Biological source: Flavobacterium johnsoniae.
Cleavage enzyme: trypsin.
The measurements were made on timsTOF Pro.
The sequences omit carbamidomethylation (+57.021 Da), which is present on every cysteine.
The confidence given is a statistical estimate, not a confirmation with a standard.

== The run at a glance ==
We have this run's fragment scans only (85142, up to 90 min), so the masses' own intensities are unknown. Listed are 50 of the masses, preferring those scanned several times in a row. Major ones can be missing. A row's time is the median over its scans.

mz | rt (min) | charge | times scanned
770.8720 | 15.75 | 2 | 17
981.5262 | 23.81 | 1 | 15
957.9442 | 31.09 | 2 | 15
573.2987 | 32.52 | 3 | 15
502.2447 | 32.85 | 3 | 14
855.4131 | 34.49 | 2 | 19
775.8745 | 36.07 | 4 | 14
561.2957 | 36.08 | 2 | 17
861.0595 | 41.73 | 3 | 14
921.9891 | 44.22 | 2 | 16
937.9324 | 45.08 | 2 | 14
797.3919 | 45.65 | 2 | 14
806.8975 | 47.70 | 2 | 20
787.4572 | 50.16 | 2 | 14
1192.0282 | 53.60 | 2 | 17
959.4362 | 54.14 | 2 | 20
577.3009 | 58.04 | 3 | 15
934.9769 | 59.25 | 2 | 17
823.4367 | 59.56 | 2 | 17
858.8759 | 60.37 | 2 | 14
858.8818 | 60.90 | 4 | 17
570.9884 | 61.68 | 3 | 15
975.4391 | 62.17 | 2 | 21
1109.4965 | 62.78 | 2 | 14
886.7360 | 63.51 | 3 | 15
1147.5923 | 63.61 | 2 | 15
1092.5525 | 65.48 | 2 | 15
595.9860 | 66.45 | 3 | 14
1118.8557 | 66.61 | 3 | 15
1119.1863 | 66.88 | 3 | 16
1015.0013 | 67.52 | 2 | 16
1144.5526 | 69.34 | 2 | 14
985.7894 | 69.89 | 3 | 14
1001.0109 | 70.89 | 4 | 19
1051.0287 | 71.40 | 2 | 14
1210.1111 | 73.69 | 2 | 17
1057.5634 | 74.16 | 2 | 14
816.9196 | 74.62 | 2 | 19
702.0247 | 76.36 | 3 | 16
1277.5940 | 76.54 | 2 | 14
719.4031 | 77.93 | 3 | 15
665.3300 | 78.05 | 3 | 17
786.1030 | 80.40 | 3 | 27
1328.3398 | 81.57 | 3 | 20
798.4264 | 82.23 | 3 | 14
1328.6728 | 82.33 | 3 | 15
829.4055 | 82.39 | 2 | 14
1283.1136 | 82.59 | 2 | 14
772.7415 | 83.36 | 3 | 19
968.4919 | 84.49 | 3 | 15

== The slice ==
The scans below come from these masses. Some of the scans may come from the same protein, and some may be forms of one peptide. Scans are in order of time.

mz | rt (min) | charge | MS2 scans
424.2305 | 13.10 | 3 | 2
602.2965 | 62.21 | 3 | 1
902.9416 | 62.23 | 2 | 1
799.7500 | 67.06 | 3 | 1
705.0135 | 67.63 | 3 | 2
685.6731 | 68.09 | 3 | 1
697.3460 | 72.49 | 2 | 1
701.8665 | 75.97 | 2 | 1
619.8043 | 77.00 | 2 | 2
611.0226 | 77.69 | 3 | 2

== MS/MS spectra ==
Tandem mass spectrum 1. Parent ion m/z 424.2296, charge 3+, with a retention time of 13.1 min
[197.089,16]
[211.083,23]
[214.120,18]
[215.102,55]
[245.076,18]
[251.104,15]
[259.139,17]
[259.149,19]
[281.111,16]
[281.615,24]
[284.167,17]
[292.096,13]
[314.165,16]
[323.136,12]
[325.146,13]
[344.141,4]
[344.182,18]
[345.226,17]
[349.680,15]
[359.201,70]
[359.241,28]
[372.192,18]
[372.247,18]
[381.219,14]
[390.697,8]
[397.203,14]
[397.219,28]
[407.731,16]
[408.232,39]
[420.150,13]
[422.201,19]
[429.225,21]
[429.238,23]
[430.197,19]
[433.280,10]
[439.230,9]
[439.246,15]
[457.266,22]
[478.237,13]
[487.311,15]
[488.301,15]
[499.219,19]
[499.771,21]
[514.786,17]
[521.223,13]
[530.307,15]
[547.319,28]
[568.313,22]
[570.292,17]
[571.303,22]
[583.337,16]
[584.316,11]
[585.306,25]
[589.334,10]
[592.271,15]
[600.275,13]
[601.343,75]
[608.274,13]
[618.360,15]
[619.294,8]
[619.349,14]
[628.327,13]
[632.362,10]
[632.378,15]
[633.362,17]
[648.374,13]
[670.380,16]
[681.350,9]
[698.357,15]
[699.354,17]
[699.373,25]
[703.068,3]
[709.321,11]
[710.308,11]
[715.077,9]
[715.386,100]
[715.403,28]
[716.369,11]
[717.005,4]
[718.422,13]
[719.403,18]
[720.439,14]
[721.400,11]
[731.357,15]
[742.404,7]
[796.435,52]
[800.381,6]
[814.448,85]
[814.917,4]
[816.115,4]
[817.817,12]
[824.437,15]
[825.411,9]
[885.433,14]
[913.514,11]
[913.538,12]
Fragment annotation: 349.680 y6-NH3(2+), 359.201 y3, 407.731 y7(2+), 457.266 y8(2+), 514.786 y9(2+), 570.292 y10-H2O(2+), 583.337 y5-H2O, 584.316 y5-NH3, 601.343 y5, 698.357 y6-NH3, 715.386 y6, 796.435 y7-H2O, 814.448 y7, 913.514 y8
Best hit: IEDVVNNKPSR (very strong, 99%)
Protein: Uncharacterized protein (Fjoh_0657, A5FM81)

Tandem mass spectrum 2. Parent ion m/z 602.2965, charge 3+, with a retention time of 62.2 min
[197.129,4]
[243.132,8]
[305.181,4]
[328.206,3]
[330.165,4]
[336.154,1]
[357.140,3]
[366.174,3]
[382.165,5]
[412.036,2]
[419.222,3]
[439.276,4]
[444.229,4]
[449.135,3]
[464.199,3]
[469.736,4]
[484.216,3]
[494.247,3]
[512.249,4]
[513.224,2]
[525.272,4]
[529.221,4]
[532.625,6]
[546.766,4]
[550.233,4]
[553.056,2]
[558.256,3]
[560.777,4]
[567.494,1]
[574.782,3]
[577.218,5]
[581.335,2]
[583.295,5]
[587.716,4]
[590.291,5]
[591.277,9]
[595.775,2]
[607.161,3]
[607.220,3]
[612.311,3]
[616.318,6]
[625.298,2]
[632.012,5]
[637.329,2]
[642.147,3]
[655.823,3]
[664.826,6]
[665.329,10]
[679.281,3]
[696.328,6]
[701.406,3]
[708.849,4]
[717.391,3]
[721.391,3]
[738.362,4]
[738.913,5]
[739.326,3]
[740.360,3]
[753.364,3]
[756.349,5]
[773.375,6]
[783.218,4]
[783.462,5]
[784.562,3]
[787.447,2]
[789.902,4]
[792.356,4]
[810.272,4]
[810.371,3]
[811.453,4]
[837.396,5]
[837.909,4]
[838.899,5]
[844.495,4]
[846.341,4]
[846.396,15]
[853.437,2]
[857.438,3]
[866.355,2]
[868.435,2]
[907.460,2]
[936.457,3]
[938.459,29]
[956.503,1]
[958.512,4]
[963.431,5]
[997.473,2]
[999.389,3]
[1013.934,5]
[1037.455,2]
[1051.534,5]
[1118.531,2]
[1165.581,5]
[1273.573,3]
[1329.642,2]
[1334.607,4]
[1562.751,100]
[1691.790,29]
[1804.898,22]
Fragment annotation: 243.132 b2, 305.181 y3, 330.165 b3, 419.222 y4, 469.736 y8(2+), 546.766 b9-H2O(2+), 574.782 y10-NH3(2+), 583.295 y10(2+), 655.823 y11-H2O(2+), 664.826 y11(2+), 665.329 y11(2+) isotope, 738.362 y12(2+), 773.375 y13-NH3(2+), 792.356 y7-H2O, 810.371 y7, 837.396 y14-H2O(2+), 846.396 y14(2+), 938.459 y8, 1051.534 y9, 1165.581 y10, 1562.751 y13, 1691.790 y14
Best hit: LESFYNIKDFENASK (very strong, 99%)
Protein: Uncharacterized protein (Fjoh_0657, A5FM81)

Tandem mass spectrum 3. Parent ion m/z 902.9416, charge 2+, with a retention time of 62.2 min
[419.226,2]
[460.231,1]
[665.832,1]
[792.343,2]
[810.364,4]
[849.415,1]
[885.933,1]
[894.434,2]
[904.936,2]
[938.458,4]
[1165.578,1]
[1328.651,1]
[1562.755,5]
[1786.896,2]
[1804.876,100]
The same neutral mass as scan 2, at another charge and at about the same time. Recurring here: scan 2's y4, y7, y8, y10 and y13.
Fragment annotation: 419.226 y4, 810.364 y7, 849.415 b7-H2O, 894.434 prec-NH3(2+), 938.458 y8, 1165.578 y10, 1328.651 y11, 1562.755 y13, 1804.876 prec
Best hit: LESFYNIKDFENASK (strong, 90%)
Protein: Uncharacterized protein (Fjoh_0657, A5FM81)

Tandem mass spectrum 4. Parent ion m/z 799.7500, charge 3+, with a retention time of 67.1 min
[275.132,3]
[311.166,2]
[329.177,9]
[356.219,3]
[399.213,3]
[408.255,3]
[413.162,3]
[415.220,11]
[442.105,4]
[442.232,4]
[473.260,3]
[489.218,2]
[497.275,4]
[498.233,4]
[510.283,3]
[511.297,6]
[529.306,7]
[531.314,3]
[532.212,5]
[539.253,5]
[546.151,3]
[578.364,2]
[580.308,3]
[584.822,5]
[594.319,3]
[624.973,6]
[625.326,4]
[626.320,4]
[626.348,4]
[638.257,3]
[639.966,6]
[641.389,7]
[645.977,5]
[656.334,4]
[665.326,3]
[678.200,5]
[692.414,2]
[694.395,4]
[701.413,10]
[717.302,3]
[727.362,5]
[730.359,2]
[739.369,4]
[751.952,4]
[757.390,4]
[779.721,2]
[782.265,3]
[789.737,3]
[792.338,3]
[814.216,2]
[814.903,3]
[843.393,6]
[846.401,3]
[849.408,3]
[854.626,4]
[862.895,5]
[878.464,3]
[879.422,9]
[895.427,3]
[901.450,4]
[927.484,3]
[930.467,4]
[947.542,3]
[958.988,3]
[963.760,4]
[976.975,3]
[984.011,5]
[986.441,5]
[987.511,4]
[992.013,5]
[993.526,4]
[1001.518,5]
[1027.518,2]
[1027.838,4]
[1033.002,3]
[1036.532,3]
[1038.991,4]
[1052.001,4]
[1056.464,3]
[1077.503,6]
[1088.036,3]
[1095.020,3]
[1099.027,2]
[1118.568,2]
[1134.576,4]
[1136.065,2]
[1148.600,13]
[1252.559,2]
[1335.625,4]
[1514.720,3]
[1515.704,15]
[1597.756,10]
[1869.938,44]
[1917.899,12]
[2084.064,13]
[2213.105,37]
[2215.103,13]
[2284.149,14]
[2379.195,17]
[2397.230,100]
Fragment annotation: 415.220 b4, 442.232 int PDKT, 510.283 b5-H2O, 625.326 b11(2+), 641.389 b6, 701.413 y6, 727.362 b13(2+), 814.903 y14(2+), 927.484 y8-NH3, 992.013 y17(2+), 1001.518 y9, 1148.600 y10, 1515.704 y13, 1869.938 y16, 2084.064 y18, 2213.105 y19, 2284.149 y20, 2397.230 prec
Best hit: LAETLLQLHDDFGENPDKTLK (very strong, 99%)
Protein: cAMP-binding domain of CRP or a regulatory subunit of cAMP-dependent protein kinases (SAMN05444388_105278, A0A1M5P8Y2)

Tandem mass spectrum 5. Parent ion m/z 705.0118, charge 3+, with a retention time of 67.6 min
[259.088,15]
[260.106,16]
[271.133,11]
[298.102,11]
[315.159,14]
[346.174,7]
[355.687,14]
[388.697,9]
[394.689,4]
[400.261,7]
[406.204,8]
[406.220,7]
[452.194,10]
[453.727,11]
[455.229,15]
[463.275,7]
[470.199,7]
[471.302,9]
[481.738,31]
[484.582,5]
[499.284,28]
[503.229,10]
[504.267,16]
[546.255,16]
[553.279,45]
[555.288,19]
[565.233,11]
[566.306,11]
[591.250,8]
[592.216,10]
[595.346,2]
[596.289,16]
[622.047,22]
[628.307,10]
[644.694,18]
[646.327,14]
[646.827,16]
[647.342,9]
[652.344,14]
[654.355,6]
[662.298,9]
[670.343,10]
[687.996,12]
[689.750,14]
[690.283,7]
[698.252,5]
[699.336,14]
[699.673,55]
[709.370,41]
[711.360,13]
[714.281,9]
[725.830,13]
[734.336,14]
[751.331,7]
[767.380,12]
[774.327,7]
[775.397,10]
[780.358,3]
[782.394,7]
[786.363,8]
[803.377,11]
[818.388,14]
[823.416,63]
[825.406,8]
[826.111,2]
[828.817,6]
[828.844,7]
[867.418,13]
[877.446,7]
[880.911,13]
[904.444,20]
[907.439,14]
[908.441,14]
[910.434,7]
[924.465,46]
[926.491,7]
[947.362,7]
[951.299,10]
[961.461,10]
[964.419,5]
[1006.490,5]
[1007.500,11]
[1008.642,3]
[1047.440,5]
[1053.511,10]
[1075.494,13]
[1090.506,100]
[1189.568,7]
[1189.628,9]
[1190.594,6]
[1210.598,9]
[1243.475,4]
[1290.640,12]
Fragment annotation: 406.220 y3, 453.727 y8-H2O(2+), 499.284 b5, 553.279 y4, 596.289 y11-H2O(2+), 652.344 y5, 699.336 prec-NH3(3+), 709.370 y6, 725.830 y13-NH3(2+), 734.336 y13(2+), 775.397 b7, 823.416 y7, 904.444 b8, 907.439 y8-NH3, 908.441 y8-NH3 isotope, 924.465 y8, 961.461 b9, 1006.490 y9-NH3, 1090.506 b10, 1189.568 b11, 1290.640 b12
Best hit: KGEAIFEEGEVTNGVFCVK (very strong, 99%)
Protein: cAMP-binding domain of CRP or a regulatory subunit of cAMP-dependent protein kinases (SAMN05444388_105278, A0A1M5P8Y2)

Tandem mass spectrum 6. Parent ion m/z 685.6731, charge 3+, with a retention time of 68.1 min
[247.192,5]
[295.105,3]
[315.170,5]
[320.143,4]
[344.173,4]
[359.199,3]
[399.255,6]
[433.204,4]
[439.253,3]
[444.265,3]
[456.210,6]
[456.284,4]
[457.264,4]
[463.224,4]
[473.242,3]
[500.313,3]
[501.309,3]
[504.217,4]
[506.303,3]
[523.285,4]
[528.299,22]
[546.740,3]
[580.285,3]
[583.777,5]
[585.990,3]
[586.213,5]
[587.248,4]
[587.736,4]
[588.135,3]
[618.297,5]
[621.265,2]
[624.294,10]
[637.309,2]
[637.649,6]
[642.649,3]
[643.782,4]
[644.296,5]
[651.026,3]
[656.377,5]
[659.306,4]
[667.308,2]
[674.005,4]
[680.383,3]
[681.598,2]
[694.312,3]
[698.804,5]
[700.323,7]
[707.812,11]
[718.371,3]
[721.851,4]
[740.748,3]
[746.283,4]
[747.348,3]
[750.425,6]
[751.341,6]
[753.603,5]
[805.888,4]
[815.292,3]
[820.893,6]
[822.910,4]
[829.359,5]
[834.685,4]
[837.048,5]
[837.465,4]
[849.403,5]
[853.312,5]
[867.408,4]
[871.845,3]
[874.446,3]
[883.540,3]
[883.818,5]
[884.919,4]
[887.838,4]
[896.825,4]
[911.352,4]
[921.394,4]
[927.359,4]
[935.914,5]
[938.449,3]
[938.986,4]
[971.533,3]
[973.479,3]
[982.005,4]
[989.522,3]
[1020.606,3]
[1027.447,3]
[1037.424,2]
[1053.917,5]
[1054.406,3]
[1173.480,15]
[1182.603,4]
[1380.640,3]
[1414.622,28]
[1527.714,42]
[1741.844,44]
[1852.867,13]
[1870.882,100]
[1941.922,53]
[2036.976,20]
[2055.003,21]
Compared with scan 4, the neutral mass is about 342.23 Da lighter. Moved by the same mass, divided by the ion's charge: scan 4's y13 to 1173.480 (y10 here), y14(2+) to 643.782 (y11(2+) here), y16 to 1527.714 (y13 here), y17(2+) to 820.893 (y14(2+) here), y18 to 1741.844 (y15 here).
Fragment annotation: 359.199 y3, 456.210 y4-NH3, 456.284 int TLLQ, 457.264 int ETLL, 473.242 y4, 528.299 b5, 587.248 y10(2+), 624.294 y16(3+), 643.782 y11(2+), 659.306 y6, 698.804 y12-H2O(2+), 707.812 y12(2+), 718.371 b13-H2O(2+), 820.893 y14(2+), 921.394 y8, 1173.480 y10, 1414.622 y12, 1527.714 y13, 1741.844 y15, 1852.867 y16-H2O, 1870.882 y16, 1941.922 y17, 2055.003 prec
Best hit: LAETLLQLHDDFGENPDK (very strong, 99%)
Protein: cAMP-binding domain of CRP or a regulatory subunit of cAMP-dependent protein kinases (SAMN05444388_105278, A0A1M5P8Y2)

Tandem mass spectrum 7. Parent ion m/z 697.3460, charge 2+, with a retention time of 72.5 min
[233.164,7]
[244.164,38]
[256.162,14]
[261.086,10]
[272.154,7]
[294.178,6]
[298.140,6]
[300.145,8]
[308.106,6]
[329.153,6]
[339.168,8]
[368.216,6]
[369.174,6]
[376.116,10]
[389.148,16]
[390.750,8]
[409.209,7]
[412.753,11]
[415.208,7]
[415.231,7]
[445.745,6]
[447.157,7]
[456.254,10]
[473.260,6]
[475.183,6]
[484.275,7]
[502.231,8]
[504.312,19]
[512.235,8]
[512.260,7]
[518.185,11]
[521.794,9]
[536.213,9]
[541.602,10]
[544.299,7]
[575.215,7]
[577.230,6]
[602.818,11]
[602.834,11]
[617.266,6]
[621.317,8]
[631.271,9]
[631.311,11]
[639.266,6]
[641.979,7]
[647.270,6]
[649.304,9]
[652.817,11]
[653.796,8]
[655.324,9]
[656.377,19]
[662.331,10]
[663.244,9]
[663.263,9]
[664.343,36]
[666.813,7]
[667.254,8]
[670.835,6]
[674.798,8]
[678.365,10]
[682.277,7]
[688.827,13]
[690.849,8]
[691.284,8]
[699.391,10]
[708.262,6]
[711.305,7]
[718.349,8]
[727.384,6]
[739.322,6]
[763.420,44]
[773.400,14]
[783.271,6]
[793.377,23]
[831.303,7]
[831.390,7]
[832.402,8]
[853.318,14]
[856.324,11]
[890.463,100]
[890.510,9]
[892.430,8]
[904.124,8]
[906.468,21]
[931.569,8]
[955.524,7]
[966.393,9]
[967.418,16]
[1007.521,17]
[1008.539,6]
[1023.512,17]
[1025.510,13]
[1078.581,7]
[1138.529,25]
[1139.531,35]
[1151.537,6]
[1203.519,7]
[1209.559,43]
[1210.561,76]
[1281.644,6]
Fragment annotation: 244.164 y2, 256.162 b3, 376.116 int DME, 389.148 int EVC, 475.183 int DMEV, 502.231 b5, 504.312 y4, 512.260 y8(2+), 536.213 int EVCF, 631.271 b6, 652.817 y11-H2O(2+), 664.343 y5, 688.827 prec-NH3(2+), 763.420 y6, 1023.512 y8, 1138.529 y9, 1139.531 y9 isotope, 1209.559 y10
Best hit: AIADMEVCFIPK (very strong, 99%)
Protein: cAMP-binding domain of CRP or a regulatory subunit of cAMP-dependent protein kinases (SAMN05444388_105278, A0A1M5P8Y2)

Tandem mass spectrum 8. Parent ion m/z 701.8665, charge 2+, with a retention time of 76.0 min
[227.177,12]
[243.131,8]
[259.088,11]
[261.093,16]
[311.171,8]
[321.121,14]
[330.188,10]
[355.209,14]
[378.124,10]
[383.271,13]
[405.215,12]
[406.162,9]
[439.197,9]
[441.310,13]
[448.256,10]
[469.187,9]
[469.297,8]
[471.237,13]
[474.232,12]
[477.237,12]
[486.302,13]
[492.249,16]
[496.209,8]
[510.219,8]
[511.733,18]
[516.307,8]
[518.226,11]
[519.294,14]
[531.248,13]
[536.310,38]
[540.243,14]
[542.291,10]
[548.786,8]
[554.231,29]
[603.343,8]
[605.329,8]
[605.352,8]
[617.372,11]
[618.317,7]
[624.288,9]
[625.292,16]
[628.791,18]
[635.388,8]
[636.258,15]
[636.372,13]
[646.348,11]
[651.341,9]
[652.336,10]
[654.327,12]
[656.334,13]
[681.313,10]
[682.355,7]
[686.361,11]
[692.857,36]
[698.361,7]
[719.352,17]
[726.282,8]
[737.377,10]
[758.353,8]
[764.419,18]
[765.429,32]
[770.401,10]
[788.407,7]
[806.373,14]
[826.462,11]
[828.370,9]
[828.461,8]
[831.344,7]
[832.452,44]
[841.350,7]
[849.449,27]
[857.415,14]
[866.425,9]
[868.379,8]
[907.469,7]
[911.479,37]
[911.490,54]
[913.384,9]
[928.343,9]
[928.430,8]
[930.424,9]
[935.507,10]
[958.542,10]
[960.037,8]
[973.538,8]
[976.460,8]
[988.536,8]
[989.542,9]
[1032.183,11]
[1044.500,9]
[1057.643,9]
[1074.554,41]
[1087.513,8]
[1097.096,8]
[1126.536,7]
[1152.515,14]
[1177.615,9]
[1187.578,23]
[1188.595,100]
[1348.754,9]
Fragment annotation: 311.171 b3-H2O, 474.232 b4-H2O, 492.249 b4, 536.310 y4, 617.372 y5-H2O, 635.388 y5, 651.341 y10(2+), 692.857 prec-H2O(2+), 764.419 y6, 911.490 y7, 1074.554 y8, 1188.595 y9
Best hit: TLNYFEVEFIK (very strong, 99%)
Protein: Uncharacterized protein (Fjoh_0657, A5FM81)

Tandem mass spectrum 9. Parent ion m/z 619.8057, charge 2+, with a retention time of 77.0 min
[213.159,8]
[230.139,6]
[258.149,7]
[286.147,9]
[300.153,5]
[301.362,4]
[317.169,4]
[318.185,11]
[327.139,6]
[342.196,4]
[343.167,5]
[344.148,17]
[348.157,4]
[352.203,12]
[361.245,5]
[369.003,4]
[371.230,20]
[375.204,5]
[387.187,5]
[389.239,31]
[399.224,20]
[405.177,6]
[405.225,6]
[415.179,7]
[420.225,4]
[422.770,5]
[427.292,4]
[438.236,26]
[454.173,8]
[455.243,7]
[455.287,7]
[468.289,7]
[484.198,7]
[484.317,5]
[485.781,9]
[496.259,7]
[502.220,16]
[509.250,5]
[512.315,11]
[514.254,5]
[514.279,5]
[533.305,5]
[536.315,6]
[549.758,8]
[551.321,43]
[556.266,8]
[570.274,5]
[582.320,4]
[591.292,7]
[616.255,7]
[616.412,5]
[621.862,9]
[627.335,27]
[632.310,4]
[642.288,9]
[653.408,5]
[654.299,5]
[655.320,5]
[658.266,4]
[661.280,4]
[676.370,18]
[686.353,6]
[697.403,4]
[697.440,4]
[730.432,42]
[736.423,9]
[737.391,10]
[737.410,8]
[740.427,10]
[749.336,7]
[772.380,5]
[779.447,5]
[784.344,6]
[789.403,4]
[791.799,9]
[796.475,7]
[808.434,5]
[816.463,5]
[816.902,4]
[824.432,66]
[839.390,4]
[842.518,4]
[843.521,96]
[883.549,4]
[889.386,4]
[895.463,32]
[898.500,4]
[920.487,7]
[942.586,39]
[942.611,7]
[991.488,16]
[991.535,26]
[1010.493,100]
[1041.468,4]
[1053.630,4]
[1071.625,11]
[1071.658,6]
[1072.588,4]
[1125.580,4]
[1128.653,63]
Fragment annotation: none
Best hit: no confident match
Several fragments fit a peptide of similar m/z: NIDASWLSFGK, charge 2, m/z 619.32; its peaks: 438.236 y4, 551.321 y5, 824.432 y7, 895.463 y8, 1010.493 y9

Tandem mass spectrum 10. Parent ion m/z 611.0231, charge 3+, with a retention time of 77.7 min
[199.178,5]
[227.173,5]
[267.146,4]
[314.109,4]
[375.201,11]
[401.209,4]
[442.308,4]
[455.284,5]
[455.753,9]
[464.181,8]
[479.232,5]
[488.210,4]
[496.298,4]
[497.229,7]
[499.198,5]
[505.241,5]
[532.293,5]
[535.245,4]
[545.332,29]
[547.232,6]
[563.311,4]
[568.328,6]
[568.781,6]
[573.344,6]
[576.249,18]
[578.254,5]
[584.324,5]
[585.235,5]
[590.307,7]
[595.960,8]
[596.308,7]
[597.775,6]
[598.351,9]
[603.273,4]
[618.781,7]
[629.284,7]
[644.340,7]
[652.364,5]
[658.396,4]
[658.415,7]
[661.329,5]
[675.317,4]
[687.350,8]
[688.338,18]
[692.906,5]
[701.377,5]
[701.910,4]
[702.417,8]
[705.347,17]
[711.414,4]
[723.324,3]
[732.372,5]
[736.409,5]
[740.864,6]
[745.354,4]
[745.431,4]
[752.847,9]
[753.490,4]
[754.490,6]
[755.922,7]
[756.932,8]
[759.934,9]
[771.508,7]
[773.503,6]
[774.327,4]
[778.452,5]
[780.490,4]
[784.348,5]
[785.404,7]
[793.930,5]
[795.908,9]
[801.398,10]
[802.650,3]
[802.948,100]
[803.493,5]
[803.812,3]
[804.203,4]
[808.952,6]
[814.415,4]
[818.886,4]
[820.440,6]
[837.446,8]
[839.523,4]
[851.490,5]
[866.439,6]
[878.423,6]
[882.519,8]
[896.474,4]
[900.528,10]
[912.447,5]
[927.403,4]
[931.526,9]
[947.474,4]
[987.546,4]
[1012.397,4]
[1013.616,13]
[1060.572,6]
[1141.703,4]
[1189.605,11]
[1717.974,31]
Fragment annotation: 199.178 a2, 227.173 b2, 401.209 b7-NH3(2+), 455.284 int IELV, 464.181 int SDFN, 505.241 int DFNK, 545.332 y5, 658.415 y6, 692.906 y12-H2O(2+), 701.910 y12(2+), 753.490 y7-H2O, 755.922 b13-H2O(2+), 771.508 y7, 793.930 y14-H2O(2+), 802.948 y14(2+), 882.519 y8-H2O, 900.528 y8, 931.526 b8, 1013.616 y9, 1060.572 b9, 1141.703 y10, 1717.974 y15
Best hit: LLSDFNKLELIELVGK (very strong, 99%)
Protein: cAMP-binding domain of CRP or a regulatory subunit of cAMP-dependent protein kinases (SAMN05444388_105278, A0A1M5P8Y2)

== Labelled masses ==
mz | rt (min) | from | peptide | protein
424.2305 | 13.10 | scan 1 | IEDVVNNKPSR | Uncharacterized protein (A5FM81)
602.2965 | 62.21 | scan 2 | LESFYNIKDFENASK | Uncharacterized protein (A5FM81)
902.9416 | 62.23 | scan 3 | LESFYNIKDFENASK | Uncharacterized protein (A5FM81)
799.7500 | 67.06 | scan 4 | LAETLLQLHDDFGENPDKTLK | cAMP-binding domain of CRP or a regulatory subunit of cAMP-dependent protein kinases (A0A1M5P8Y2)
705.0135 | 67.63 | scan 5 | KGEAIFEEGEVTNGVFCVK | cAMP-binding domain of CRP or a regulatory subunit of cAMP-dependent protein kinases (A0A1M5P8Y2)
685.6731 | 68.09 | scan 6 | LAETLLQLHDDFGENPDK | cAMP-binding domain of CRP or a regulatory subunit of cAMP-dependent protein kinases (A0A1M5P8Y2)
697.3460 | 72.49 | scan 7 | AIADMEVCFIPK | cAMP-binding domain of CRP or a regulatory subunit of cAMP-dependent protein kinases (A0A1M5P8Y2)
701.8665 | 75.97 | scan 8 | TLNYFEVEFIK | Uncharacterized protein (A5FM81)
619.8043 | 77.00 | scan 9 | unlabelled | -
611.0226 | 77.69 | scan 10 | LLSDFNKLELIELVGK | cAMP-binding domain of CRP or a regulatory subunit of cAMP-dependent protein kinases (A0A1M5P8Y2)

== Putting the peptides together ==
- Scans 1, 2, 3 and 8: 3 peptides of Uncharacterized protein (Fjoh_0657, A5FM81). These scans cover residues 79-89, 140-150 and 248-262 of its 316 residues.
- Scans 4, 5, 6, 7 and 10: 5 peptides of cAMP-binding domain of CRP or a regulatory subunit of cAMP-dependent protein kinases (SAMN05444388_105278, A0A1M5P8Y2). These scans cover residues 37-55, 99-110, 154-174 and 196-211 of its 226 residues.